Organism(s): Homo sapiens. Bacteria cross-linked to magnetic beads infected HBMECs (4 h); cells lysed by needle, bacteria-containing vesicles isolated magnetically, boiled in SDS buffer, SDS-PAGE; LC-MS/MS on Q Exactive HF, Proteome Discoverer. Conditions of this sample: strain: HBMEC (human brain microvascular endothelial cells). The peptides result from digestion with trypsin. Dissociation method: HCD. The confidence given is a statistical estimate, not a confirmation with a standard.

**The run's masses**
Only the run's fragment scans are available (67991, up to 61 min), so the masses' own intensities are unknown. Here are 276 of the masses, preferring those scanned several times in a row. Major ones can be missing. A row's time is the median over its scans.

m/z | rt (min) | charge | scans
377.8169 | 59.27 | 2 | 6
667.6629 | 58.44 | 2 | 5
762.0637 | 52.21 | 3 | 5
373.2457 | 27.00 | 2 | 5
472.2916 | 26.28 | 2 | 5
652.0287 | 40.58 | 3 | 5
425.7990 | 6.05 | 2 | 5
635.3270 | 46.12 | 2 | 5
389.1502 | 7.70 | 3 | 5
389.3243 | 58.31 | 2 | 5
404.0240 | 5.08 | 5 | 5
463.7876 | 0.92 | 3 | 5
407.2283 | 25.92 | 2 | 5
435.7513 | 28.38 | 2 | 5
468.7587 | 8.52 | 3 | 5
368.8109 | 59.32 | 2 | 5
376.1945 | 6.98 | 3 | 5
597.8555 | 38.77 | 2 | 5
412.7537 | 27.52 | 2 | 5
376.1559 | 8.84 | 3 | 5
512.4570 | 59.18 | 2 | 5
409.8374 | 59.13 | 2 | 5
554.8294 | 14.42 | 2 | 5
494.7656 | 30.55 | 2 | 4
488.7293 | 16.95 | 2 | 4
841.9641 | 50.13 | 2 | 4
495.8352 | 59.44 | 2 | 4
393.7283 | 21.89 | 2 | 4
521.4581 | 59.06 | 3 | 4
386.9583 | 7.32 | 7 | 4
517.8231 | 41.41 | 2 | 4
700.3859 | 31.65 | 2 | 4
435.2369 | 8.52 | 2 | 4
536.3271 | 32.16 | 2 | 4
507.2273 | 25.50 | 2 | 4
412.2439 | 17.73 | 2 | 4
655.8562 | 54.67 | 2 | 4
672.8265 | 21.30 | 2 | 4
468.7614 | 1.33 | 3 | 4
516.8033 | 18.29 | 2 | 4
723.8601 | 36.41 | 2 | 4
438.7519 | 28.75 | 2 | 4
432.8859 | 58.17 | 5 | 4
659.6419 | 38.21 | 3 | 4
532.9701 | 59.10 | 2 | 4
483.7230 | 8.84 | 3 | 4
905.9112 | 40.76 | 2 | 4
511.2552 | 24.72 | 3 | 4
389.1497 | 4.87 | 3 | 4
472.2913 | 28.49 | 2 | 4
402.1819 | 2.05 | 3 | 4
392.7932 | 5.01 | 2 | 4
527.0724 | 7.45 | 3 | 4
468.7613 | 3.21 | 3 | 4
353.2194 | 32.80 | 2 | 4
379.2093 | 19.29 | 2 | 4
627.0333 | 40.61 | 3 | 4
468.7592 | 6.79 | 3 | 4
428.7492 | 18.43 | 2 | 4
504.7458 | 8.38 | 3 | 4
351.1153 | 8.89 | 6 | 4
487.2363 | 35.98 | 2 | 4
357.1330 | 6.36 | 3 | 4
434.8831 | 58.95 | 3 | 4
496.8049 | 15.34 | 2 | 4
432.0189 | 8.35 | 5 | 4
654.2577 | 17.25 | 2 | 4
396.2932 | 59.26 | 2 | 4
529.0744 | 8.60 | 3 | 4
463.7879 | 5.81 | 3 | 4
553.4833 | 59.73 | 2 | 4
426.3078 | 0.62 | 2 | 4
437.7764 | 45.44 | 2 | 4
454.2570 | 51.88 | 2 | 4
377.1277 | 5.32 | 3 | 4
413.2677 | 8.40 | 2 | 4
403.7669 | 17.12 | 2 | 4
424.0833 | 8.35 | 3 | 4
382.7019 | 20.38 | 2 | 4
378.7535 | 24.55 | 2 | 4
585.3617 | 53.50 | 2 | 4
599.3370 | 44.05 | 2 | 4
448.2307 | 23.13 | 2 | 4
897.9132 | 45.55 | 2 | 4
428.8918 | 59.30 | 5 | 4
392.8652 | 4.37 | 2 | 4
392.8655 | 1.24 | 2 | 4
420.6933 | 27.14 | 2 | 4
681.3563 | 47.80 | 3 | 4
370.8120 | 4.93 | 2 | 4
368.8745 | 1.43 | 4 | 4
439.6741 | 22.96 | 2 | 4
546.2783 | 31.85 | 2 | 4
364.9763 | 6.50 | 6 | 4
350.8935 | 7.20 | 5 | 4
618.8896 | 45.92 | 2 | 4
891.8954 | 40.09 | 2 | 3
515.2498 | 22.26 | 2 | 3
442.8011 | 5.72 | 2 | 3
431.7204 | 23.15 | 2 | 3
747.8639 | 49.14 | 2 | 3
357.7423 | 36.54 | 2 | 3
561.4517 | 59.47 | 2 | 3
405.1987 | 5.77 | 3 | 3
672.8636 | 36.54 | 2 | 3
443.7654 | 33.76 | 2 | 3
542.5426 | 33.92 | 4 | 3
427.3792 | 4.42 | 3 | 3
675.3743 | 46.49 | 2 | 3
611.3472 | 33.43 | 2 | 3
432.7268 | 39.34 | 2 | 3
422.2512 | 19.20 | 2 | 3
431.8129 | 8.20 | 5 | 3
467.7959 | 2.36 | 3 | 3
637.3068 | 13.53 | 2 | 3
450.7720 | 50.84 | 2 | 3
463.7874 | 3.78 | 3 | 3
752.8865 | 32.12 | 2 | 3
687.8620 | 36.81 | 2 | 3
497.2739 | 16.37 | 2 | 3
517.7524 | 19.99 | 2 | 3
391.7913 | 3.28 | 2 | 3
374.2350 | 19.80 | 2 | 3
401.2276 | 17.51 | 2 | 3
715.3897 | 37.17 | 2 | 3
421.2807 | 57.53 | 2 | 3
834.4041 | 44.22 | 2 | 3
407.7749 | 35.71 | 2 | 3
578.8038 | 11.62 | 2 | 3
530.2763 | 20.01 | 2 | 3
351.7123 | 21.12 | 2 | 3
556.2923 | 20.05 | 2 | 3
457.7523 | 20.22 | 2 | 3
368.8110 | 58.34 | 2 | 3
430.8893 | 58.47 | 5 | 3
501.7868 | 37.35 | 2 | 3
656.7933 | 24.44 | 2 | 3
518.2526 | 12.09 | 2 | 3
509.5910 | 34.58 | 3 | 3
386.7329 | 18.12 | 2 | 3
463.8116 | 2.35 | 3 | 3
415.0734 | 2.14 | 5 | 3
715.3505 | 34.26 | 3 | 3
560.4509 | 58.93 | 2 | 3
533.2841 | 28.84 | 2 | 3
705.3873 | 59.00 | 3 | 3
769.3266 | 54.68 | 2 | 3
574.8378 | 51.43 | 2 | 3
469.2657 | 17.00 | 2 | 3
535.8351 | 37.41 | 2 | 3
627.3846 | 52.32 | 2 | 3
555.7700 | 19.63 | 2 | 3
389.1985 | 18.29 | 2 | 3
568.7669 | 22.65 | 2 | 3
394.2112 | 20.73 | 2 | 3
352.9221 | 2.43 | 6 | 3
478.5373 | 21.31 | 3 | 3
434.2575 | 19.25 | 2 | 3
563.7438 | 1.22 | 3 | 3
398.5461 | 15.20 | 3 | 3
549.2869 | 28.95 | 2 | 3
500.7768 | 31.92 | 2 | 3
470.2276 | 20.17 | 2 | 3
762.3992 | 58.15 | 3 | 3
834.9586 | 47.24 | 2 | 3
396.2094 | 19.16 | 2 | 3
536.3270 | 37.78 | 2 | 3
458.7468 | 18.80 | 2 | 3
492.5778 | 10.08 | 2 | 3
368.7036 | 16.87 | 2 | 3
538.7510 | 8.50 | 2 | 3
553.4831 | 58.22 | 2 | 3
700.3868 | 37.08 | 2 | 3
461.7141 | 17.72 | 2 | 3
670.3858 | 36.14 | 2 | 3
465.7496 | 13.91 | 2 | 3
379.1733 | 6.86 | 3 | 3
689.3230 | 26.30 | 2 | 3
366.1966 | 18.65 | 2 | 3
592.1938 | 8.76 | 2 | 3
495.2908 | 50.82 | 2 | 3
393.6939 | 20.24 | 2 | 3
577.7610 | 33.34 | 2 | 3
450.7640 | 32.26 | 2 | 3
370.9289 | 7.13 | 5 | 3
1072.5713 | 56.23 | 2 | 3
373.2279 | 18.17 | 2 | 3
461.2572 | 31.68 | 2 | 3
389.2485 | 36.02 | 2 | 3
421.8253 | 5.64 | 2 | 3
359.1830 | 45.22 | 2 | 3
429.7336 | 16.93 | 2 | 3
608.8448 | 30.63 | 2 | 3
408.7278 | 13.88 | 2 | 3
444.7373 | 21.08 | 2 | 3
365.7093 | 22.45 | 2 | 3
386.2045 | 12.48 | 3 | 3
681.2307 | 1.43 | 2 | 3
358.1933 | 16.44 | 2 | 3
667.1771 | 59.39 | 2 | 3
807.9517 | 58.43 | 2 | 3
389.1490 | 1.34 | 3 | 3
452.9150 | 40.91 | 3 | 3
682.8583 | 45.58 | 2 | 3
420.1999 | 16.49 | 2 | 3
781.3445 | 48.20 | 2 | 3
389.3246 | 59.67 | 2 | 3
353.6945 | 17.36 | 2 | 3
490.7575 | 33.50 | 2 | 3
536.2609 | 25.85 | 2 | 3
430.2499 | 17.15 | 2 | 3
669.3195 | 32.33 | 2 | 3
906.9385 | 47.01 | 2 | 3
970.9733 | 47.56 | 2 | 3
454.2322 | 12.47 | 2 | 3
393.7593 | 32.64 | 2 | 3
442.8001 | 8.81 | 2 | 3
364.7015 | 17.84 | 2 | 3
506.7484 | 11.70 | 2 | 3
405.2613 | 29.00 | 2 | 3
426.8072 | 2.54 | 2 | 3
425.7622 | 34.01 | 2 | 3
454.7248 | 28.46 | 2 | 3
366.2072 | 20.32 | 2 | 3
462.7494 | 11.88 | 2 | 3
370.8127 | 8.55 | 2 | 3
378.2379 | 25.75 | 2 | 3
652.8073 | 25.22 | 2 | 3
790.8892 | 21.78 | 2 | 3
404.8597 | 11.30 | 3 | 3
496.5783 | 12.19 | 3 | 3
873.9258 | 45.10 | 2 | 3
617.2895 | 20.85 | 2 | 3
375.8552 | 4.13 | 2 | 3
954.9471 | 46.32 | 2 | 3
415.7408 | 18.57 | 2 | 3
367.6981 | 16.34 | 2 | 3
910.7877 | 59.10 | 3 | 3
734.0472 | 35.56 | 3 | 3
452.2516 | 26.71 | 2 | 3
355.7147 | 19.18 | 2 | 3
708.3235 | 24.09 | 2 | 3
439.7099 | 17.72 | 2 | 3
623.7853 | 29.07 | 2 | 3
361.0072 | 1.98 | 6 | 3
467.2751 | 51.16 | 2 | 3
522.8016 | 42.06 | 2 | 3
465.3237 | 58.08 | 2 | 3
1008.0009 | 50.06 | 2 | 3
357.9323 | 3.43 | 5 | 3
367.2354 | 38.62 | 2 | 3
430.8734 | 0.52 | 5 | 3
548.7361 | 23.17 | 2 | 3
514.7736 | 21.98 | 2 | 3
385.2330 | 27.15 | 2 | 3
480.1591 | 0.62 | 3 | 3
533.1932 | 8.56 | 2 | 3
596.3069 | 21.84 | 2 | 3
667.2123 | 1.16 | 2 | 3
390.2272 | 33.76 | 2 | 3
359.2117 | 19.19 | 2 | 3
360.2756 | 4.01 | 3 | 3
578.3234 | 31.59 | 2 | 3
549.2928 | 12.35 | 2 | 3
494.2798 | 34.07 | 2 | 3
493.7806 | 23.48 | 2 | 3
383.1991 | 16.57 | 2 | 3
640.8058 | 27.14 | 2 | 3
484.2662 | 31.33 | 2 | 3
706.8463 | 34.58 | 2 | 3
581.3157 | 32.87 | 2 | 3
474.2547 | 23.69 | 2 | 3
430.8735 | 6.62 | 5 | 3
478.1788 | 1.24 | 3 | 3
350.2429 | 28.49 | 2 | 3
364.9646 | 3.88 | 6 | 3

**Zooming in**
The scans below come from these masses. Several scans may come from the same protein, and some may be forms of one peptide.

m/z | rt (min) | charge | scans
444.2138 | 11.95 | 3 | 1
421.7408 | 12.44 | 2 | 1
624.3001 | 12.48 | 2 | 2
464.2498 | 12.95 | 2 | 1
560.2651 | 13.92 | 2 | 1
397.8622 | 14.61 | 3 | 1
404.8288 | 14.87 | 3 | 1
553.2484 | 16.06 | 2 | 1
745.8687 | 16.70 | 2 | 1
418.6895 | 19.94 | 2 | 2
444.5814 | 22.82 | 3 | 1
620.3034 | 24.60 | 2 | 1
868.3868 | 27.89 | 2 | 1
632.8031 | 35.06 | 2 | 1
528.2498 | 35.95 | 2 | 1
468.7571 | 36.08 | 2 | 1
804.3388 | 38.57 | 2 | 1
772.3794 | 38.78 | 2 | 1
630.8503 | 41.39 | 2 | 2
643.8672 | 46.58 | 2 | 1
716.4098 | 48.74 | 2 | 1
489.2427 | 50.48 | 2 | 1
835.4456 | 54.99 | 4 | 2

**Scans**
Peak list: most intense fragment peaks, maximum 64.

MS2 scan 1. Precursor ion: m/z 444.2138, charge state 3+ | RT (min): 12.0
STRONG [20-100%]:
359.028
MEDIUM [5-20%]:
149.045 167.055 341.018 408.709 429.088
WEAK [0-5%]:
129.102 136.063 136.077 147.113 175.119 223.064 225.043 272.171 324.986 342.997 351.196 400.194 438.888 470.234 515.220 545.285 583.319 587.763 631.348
Candidate: RGADDDRPSWR
Confidence: highly likely
Fragment assignments:
175.119	y1
545.285	y4
351.196	y5²⁺
408.709	y6²⁺
587.763	y10²⁺
400.194	b4
515.220	b5

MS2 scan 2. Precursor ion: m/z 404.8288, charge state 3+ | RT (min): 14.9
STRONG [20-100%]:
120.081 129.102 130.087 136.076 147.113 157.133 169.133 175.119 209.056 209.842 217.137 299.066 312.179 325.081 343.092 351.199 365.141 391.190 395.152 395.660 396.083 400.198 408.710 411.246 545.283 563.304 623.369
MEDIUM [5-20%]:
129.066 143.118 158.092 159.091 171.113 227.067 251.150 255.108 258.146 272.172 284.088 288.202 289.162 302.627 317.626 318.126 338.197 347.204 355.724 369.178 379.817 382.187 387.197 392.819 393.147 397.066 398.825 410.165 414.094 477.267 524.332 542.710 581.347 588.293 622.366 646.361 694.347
Against scan 1, this peptide measures about 118.15 Da lighter. Recurring here: that scan's y1, y4, y5²⁺ and y6²⁺. Moved by the same mass: that scan's b5 to 397.066 (b4 here).
Candidate: GADDDRPSWR + a calcium ion in place of two protons (+37.947 Da) (site open)
Confidence: highly likely
Fragment assignments:
175.119	y1
545.283	y4
351.199	y5²⁺
408.710	y6²⁺
542.710	y8²⁺
129.066	b2
397.066	b4
158.092	y1-NH3
400.198	y6-NH3²⁺
398.825	prec-H2O³⁺
159.091	Imm-W

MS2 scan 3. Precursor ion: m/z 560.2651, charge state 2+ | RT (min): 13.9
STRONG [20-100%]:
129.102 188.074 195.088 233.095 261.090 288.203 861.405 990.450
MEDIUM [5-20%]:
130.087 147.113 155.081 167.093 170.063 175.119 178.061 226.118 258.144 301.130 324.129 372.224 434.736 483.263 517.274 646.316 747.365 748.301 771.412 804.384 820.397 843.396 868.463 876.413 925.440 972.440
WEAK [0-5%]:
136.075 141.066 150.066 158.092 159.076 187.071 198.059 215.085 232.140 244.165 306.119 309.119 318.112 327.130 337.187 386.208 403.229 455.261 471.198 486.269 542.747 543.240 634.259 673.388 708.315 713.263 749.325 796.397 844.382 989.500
Candidate: GHEFYNPQK
Confidence: almost certain
Fragment assignments:
147.113	y1
372.224	y3
486.269	y4
796.397	y6
925.440	y7
195.088	b2
324.129	b3
471.198	b4
634.259	b5
748.301	b6
129.102	y1-H2O
130.087	y1-NH3
258.144	y2-NH3
306.119	b3-H2O
167.093	a2
136.075	Imm-Y
Probably mixed in: MEGGTENDLR [z=2] - y1 175.119, b2 261.090, y2 288.203, b3 318.112, y3 403.229, y4 517.274, y5 646.316, y6 747.365, y7 804.384, y8 861.405, y9 990.450

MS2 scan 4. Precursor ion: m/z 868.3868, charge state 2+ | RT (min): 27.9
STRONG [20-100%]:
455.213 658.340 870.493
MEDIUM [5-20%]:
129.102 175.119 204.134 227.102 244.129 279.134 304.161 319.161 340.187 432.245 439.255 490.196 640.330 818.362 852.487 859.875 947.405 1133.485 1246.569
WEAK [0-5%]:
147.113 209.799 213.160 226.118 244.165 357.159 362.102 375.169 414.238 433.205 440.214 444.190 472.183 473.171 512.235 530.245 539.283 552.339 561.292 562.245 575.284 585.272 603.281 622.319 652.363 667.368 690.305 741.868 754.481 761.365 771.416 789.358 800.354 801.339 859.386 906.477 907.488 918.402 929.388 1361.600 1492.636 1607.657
Candidate: KDMDLWEQQEEER
Confidence: almost certain
Fragment assignments:
175.119	y1
304.161	y2
433.205	y3
562.245	y4
690.305	y5
818.362	y6
947.405	y7
1133.485	y8
1246.569	y9
1361.600	y10
1492.636	y11
1607.657	y12
244.129	b2
375.169	b3
490.196	b4
603.281	b5
789.358	b6
918.402	b7
800.354	y6-H2O
801.339	y6-NH3
929.388	y7-H2O
226.118	b2-H2O
227.102	b2-NH3
357.159	b3-H2O
472.183	b4-H2O
473.171	b4-NH3
585.272	b5-H2O
575.284	a5
761.365	a6
859.875	prec-NH3²⁺
362.102	int. DMD
444.190	int. WEQ

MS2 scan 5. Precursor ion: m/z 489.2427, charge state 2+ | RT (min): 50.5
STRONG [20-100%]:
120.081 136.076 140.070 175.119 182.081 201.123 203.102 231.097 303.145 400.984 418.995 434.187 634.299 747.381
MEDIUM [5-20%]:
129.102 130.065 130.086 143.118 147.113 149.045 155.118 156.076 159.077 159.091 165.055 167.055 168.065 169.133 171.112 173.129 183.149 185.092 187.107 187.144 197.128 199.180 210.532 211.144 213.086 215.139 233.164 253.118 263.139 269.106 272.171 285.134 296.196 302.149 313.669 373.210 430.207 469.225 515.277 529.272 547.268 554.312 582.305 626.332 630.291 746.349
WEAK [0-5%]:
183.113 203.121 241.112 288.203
Candidate: TELSLMHF
Confidence: almost certain
Fragment assignments:
303.145	y2
434.187	y3
547.268	y4
634.299	y5
747.381	y6
231.097	b2
285.134	y2-H2O
213.086	b2-H2O
203.102	a2
469.225	int. SLMH
120.081	Imm-F

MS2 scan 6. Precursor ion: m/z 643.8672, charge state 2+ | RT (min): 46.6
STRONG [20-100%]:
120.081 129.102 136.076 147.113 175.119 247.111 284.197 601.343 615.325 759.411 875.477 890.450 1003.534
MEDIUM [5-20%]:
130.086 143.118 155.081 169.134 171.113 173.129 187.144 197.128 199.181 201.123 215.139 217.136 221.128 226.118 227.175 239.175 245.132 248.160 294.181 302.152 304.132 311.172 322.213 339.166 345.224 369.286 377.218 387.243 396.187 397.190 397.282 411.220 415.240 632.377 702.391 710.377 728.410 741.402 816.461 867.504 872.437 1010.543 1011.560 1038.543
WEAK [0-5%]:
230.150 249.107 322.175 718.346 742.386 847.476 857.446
Candidate: LGLLMGTGAQGLR
Confidence: almost certain
Fragment assignments:
175.119	y1
345.224	y3
601.343	y6
702.391	y7
759.411	y8
890.450	y9
1003.534	y10
171.113	b2
284.197	b3
397.282	b4
741.402	y8-H2O
742.386	y8-NH3
872.437	y9-H2O
143.118	a2
369.286	a4
302.152	int. LMG
415.240	int. GLLM

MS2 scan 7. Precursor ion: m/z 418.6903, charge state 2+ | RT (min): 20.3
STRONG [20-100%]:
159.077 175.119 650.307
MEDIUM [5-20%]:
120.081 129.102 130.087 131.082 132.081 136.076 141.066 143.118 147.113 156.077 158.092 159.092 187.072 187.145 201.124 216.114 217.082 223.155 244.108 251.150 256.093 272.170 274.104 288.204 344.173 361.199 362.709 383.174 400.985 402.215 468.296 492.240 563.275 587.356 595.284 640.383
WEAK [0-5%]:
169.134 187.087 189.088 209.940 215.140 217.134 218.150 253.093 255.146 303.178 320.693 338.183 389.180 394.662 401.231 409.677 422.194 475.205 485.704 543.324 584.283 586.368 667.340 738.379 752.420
Candidate: GESAMWR
Confidence: almost certain
Fragment assignments:
175.119	y1
361.199	y2
492.240	y3
563.275	y4
650.307	y5
187.072	b2
274.104	b3
158.092	y1-NH3
344.173	y2-NH3
256.093	b3-H2O
159.077	a2
189.088	int. ES-CO
217.082	int. ES
159.092	Imm-W

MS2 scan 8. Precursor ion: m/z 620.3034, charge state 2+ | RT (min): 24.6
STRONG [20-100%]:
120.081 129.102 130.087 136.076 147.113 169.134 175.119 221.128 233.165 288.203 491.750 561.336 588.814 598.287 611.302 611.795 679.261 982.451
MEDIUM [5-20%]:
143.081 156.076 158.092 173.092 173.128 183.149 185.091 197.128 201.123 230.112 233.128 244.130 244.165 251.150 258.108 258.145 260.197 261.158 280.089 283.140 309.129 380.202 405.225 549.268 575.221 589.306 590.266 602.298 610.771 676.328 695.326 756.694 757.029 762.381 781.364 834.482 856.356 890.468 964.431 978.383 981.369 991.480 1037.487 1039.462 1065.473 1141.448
Candidate: none found

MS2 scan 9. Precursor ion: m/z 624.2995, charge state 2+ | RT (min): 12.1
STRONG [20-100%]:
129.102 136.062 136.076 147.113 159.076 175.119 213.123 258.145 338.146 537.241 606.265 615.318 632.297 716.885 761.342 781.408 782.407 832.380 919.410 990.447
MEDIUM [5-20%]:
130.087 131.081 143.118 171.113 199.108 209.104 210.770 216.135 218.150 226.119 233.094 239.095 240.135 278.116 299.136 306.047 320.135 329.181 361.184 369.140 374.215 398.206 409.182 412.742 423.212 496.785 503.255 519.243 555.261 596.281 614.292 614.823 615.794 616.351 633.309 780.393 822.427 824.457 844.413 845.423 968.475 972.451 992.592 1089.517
Candidate: SAVASAEEEQAR
Confidence: almost certain
Fragment assignments:
175.119	y1
374.215	y3
503.255	y4
632.297	y5
761.342	y6
832.380	y7
919.410	y8
990.447	y9
1089.517	y10
159.076	b2
258.145	b3
329.181	b4
614.292	y5-H2O
240.135	b3-H2O
398.206	b5-H2O
131.081	a2
143.118	int. AV-CO
171.113	int. AV

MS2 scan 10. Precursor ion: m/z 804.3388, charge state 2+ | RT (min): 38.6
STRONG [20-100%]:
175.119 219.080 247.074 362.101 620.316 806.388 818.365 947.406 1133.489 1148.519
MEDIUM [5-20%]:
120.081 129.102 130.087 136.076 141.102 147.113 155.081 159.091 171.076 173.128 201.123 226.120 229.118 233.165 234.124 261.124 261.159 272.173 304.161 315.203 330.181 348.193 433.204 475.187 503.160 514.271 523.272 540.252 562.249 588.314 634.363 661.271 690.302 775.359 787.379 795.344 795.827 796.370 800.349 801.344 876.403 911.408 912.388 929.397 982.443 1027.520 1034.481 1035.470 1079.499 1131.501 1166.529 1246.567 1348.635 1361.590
Compared with scan 4, the neutral mass is about 128.10 Da lighter. The peaks in common include that scan's y3, y4, y5, y6, y7, y8, y9 and y10. Moved by the same mass: scan 4's b3 to 247.074 (b2 here), b4 to 362.101 (b3 here), b5 to 475.187 (b4 here), b6 to 661.271 (b5 here).
Candidate: DMDLWEQQEEER
Confidence: almost certain
Fragment assignments:
175.119	y1
304.161	y2
433.204	y3
562.249	y4
690.302	y5
818.365	y6
947.406	y7
1133.489	y8
1246.567	y9
1361.590	y10
247.074	b2
362.101	b3
475.187	b4
661.271	b5
800.349	y6-H2O
801.344	y6-NH3
929.397	y7-H2O
219.080	a2
795.827	prec-NH3²⁺
201.123	int. DL-CO
229.118	int. DL
159.091	Imm-W

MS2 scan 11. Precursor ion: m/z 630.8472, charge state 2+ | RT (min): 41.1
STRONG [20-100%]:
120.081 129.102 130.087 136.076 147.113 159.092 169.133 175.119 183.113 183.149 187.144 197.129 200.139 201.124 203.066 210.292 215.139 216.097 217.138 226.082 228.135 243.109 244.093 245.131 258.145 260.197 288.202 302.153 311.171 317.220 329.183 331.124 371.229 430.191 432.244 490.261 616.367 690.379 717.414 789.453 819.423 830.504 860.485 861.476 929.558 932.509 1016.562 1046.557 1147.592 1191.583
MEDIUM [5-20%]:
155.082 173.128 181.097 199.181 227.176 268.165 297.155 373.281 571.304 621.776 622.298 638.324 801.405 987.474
Candidate: LTNLESLSLDR
Confidence: almost certain
Fragment assignments:
175.119	y1
490.261	y4
690.379	y6
819.423	y7
932.509	y8
1046.557	y9
1147.592	y10
215.139	b2
329.183	b3
571.304	b5
801.405	y7-H2O
197.129	b2-H2O
311.171	b3-H2O
187.144	a2

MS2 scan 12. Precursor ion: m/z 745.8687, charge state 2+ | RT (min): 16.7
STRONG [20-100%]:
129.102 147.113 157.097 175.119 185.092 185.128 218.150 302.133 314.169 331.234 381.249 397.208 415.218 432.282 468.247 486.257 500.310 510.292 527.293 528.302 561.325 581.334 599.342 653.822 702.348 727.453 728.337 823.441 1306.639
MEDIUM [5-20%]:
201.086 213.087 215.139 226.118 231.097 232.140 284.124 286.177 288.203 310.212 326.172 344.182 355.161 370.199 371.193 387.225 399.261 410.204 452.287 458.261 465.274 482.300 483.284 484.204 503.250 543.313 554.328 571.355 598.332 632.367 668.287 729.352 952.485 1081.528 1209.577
Candidate: SPPGAEEPQAPPASR
Confidence: almost certain
Fragment assignments:
175.119	y1
527.293	y5
598.332	y6
823.441	y8
952.485	y9
1081.528	y10
1209.577	y12
1306.639	y13
653.822	y13²⁺
702.348	y14²⁺
185.092	b2
410.204	b5
668.287	b7
157.097	a2
226.118	int. PGA
355.161	int. EPQ
484.204	int. EEPQ

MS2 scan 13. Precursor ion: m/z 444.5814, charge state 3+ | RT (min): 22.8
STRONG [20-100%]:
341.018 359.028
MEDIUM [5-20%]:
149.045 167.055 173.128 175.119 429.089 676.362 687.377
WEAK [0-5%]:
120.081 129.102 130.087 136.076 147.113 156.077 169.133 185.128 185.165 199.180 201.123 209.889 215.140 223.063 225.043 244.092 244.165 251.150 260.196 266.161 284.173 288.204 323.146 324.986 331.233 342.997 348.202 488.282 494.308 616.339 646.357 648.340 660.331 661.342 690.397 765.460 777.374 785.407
Candidate: MGQHISLAPIHK
Confidence: highly likely
Fragment assignments:
147.113	y1
284.173	y2
494.308	y4
765.460	y7
129.102	y1-H2O
130.087	y1-NH3
266.161	y2-H2O

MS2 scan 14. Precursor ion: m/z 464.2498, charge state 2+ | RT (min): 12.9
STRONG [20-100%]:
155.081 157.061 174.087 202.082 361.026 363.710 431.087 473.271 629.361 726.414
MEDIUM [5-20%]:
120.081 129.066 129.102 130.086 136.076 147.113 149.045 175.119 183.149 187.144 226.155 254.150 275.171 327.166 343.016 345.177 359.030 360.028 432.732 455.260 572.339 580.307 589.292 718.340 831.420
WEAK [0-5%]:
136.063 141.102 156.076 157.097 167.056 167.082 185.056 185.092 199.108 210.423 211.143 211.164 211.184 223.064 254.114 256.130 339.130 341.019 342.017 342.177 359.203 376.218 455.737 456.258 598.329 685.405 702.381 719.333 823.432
Candidate: NSPGVPTGAK
Confidence: almost certain
Fragment assignments:
147.113	y1
275.171	y3
376.218	y4
473.271	y5
572.339	y6
629.361	y7
726.414	y8
363.710	y8²⁺
202.082	b2
129.102	y1-H2O
130.086	y1-NH3
455.260	y5-H2O
185.056	b2-NH3
339.130	b4-NH3
174.087	a2
455.737	prec-NH3²⁺
129.066	int. GA
155.081	int. PG
157.097	int. GV
167.082	int. SP-H2O
185.092	int. SP
199.108	int. PT
254.150	int. PGV
256.130	int. PTG
327.166	int. PTGA

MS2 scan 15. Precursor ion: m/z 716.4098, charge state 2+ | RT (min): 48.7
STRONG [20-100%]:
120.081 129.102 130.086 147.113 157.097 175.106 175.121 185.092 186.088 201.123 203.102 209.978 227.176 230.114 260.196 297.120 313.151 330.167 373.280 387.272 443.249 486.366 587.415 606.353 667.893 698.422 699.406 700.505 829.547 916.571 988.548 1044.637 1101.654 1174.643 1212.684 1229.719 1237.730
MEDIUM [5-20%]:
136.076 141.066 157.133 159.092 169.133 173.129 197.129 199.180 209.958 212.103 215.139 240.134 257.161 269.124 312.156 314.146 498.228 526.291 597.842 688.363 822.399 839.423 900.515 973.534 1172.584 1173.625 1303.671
Candidate: TTQGQSELTLLLK
Confidence: almost certain
Fragment assignments:
147.113	y1
260.196	y2
373.280	y3
486.366	y4
587.415	y5
700.505	y6
829.547	y7
916.571	y8
1044.637	y9
1101.654	y10
1229.719	y11
203.102	b2
129.102	y1-H2O
130.086	y1-NH3
1212.684	y11-NH3
606.353	y11-H2O²⁺
185.092	b2-H2O
313.151	b3-H2O
498.228	b5-H2O
175.106	a2
186.088	int. QG
197.129	int. LT-H2O
199.180	int. LL-CO
212.103	int. TQ-H2O
215.139	int. LT
227.176	int. LL
230.114	int. TQ
312.156	int. SEL-H2O
314.146	int. QGQ
330.167	int. SEL

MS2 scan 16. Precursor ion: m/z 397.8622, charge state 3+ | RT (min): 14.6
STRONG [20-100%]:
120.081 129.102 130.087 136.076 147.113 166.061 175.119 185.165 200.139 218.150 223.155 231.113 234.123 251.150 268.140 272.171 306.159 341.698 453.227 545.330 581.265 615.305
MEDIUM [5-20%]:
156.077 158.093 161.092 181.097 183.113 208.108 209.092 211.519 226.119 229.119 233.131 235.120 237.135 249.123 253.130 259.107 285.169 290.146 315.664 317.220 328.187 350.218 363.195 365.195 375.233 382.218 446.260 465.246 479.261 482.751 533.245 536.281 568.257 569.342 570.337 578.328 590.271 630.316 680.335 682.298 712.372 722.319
Candidate: QRPQGGDFMR
Confidence: almost certain
Fragment assignments:
175.119	y1
306.159	y2
453.227	y3
568.257	y4
682.298	y6
285.169	b2
382.218	b3
158.093	y1-NH3
268.140	b2-NH3
365.195	b3-NH3
722.319	b7-NH3
120.081	Imm-F
Probably mixed in: LHVEVAK [z=2] - y1 147.113, y2 218.150, b2 251.150, y3 317.220, b3 350.218, y4 446.260, b4 479.261, y5 545.330, b5 578.328

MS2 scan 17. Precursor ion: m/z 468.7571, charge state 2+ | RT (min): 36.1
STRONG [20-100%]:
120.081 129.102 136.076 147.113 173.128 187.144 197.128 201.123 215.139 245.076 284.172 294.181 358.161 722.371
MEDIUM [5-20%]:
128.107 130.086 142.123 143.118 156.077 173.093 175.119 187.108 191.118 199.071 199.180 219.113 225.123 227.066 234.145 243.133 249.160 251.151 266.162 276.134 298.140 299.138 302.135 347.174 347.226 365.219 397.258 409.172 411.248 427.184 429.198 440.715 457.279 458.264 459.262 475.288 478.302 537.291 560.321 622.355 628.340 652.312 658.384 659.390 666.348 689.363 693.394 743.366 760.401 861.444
Candidate: TIDELAFK
Confidence: highly likely
Runners-up: LTVEEAFK (less likely)
The evidence is split between these peptides.
Fragment assignments for the first candidate:
147.113	y1
294.181	y2
365.219	y3
478.302	y4
722.371	y6
215.139	b2
129.102	y1-H2O
130.086	y1-NH3
197.128	b2-H2O
187.144	a2
358.161	int. IDE
429.198	int. DELA
120.081	Imm-F
Probably mixed in: SLEDVTAEYIHK [z=3] - b2 201.123, y2 284.172, y3 397.258, y4 560.321, y5 689.363, y6 760.401, y7 861.444

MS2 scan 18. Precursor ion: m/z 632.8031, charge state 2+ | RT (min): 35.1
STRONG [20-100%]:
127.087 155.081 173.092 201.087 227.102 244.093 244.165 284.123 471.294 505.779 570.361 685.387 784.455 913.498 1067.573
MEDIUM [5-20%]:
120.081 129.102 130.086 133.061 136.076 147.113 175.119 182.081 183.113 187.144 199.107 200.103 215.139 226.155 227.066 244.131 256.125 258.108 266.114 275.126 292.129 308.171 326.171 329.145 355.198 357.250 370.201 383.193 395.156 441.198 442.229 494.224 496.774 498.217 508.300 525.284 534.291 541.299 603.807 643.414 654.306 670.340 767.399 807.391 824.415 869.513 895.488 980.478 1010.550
Candidate: unknown

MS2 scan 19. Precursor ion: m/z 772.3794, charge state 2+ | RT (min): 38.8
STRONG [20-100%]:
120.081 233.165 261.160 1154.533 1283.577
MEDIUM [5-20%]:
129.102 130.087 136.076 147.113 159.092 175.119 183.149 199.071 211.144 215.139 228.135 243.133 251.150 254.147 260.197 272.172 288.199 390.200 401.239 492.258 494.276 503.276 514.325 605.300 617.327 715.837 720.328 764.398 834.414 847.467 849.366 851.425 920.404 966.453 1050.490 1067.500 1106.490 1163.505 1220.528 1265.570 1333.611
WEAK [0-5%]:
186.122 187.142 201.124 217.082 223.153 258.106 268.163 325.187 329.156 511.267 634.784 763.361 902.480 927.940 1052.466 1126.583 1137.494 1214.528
Candidate: LPLGGWAEDGQSASR
Confidence: almost certain
Fragment assignments:
175.119	y1
605.300	y6
720.328	y7
849.366	y8
920.404	y9
1106.490	y10
1163.505	y11
1220.528	y12
1333.611	y13
715.837	y14²⁺
211.144	b2
1265.570	b13-NH3
183.149	a2
228.135	int. LGG
325.187	int. PLGG
511.267	int. PLGGW
159.092	Imm-W

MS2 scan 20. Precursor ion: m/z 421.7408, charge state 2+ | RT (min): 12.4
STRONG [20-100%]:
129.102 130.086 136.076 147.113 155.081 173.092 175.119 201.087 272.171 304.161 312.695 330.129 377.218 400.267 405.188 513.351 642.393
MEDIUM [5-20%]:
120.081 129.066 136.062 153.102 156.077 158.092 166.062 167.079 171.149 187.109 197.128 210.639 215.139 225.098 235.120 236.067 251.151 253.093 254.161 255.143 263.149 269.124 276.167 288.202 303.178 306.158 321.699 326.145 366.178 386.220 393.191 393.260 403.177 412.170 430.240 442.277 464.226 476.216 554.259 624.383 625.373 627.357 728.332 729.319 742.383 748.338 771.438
Candidate: AEELKPR
Confidence: almost certain
Fragment assignments:
175.119	y1
272.171	y2
400.267	y3
513.351	y4
642.393	y5
321.699	y5²⁺
771.438	y6
386.220	y6²⁺
201.087	b2
330.129	b3
158.092	y1-NH3
254.161	y2-H2O
255.143	y2-NH3
624.383	y5-H2O
312.695	y5-H2O²⁺
377.218	y6-H2O²⁺
173.092	a2

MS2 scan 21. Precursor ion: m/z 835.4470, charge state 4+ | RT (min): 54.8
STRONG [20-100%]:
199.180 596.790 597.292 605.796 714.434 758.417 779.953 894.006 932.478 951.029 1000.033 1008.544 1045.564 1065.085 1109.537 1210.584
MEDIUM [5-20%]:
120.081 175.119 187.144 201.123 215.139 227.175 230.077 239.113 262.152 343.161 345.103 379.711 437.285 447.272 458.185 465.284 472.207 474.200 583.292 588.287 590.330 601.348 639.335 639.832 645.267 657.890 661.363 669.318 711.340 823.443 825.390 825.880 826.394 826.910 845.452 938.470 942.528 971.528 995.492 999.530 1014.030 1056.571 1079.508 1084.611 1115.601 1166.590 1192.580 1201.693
Candidate: no confident match

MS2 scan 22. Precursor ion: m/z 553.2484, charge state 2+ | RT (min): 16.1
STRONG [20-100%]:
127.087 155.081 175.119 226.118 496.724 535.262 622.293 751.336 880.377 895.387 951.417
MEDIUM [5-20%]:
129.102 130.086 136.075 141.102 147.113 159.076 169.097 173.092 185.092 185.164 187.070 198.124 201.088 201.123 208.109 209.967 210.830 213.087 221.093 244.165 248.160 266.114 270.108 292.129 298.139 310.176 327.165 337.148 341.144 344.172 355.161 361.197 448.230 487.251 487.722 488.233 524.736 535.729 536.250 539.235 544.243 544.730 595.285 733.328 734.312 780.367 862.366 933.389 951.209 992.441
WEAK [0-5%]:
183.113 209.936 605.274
Candidate: GPAEESSSWR
Confidence: almost certain
Fragment assignments:
175.119	y1
361.197	y2
448.230	y3
535.262	y4
622.293	y5
751.336	y6
880.377	y7
951.417	y8
524.736	y9²⁺
155.081	b2
226.118	b3
355.161	b4
344.172	y2-NH3
733.328	y6-H2O
734.312	y6-NH3
862.366	y7-H2O
208.109	b3-H2O
337.148	b4-H2O
127.087	a2
198.124	a3
327.165	a4
544.243	prec-H2O²⁺
544.730	prec-NH3²⁺
141.102	int. PA-CO
169.097	int. PA
173.092	int. AE-CO
201.088	int. AE
298.139	int. PAE

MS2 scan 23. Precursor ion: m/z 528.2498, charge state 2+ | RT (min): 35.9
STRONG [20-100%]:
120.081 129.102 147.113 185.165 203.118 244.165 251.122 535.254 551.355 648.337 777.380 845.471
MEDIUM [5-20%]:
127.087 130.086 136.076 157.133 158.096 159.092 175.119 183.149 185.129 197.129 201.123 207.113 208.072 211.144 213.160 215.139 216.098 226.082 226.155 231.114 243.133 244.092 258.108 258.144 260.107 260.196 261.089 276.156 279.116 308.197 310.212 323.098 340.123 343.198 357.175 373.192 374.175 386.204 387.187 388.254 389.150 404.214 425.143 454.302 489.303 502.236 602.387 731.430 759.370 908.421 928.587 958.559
Candidate: FMELMQEK
Confidence: almost certain
Fragment assignments:
147.113	y1
276.156	y2
404.214	y3
535.254	y4
648.337	y5
777.380	y6
908.421	y7
279.116	b2
129.102	y1-H2O
130.086	y1-NH3
258.144	y2-H2O
386.204	y3-H2O
387.187	y3-NH3
759.370	y6-H2O
251.122	a2
373.192	int. LMQ
374.175	int. MEL
389.150	int. MQE
502.236	int. ELMQ
120.081	Imm-F

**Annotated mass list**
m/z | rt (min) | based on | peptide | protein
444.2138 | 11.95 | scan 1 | RGADDDRPSWR | EIF3A
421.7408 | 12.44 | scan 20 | AEELKPR | RAE1
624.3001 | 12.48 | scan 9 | SAVASAEEEQAR | GOLGA2 (or a close relative)
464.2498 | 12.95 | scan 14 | NSPGVPTGAK | GOLGA2
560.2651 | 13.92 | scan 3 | GHEFYNPQK | RAE1
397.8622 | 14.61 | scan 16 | QRPQGGDFMR | NPC1
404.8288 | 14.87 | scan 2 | GADDDRPSWR and a calcium ion in place of two protons (+37.947 Da), position not fixed by the fragments | EIF3A
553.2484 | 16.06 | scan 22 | GPAEESSSWR | EIF3A
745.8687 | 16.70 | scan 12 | SPPGAEEPQAPPASR | RETREG3
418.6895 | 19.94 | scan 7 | GESAMWR | GOLGA2
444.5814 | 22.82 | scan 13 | MGQHISLAPIHK | MNAT1
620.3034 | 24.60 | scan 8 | no label | -
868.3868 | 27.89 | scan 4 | KDMDLWEQQEEER | EIF3A
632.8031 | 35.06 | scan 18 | no label | -
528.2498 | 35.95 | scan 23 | FMELMQEK | GOLGA2
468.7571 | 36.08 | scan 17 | TIDELAFK | ADGRG6
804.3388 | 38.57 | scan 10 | DMDLWEQQEEER | EIF3A
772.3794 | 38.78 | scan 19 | LPLGGWAEDGQSASR | ATG9A
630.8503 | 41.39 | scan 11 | LTNLESLSLDR | ANAPC2
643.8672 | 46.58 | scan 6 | LGLLMGTGAQGLR | ANAPC2
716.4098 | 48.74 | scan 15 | TTQGQSELTLLLK | BZW1
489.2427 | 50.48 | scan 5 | TELSLMHF | ATG9A
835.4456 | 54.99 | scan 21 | no label | -

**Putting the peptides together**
- Scans 1, 2, 4, 10 and 22: 5 peptides of Eukaryotic translation initiation factor 3 subunit A (EIF3A, Q14152). These scans cover residues 720-732, 980-990 and 1251-1260 of its 1382 residues.
- Scans 3 and 20: 2 peptides of mRNA export factor RAE1 (RAE1, P78406). These scans cover residues 341-349 and 359-365 of its 368 residues.
- Scans 5 and 19: 2 peptides of Autophagy-related protein 9A (ATG9A, Q7Z3C6). These scans cover residues 553-560 and 804-818 of its 839 residues.
- Scans 6 and 11: 2 peptides of Anaphase-promoting complex subunit 2 (ANAPC2, Q9UJX6). These scans cover residues 138-150 and 762-772 of its 822 residues.
- Scans 7, 9, 14 and 23: 4 peptides of Golgin subfamily A member 2 (GOLGA2, Q08379). These scans cover residues 36-45, 402-408, 742-753 and 812-819 of its 1002 residues. 1 of the peptides could also come from a close relative.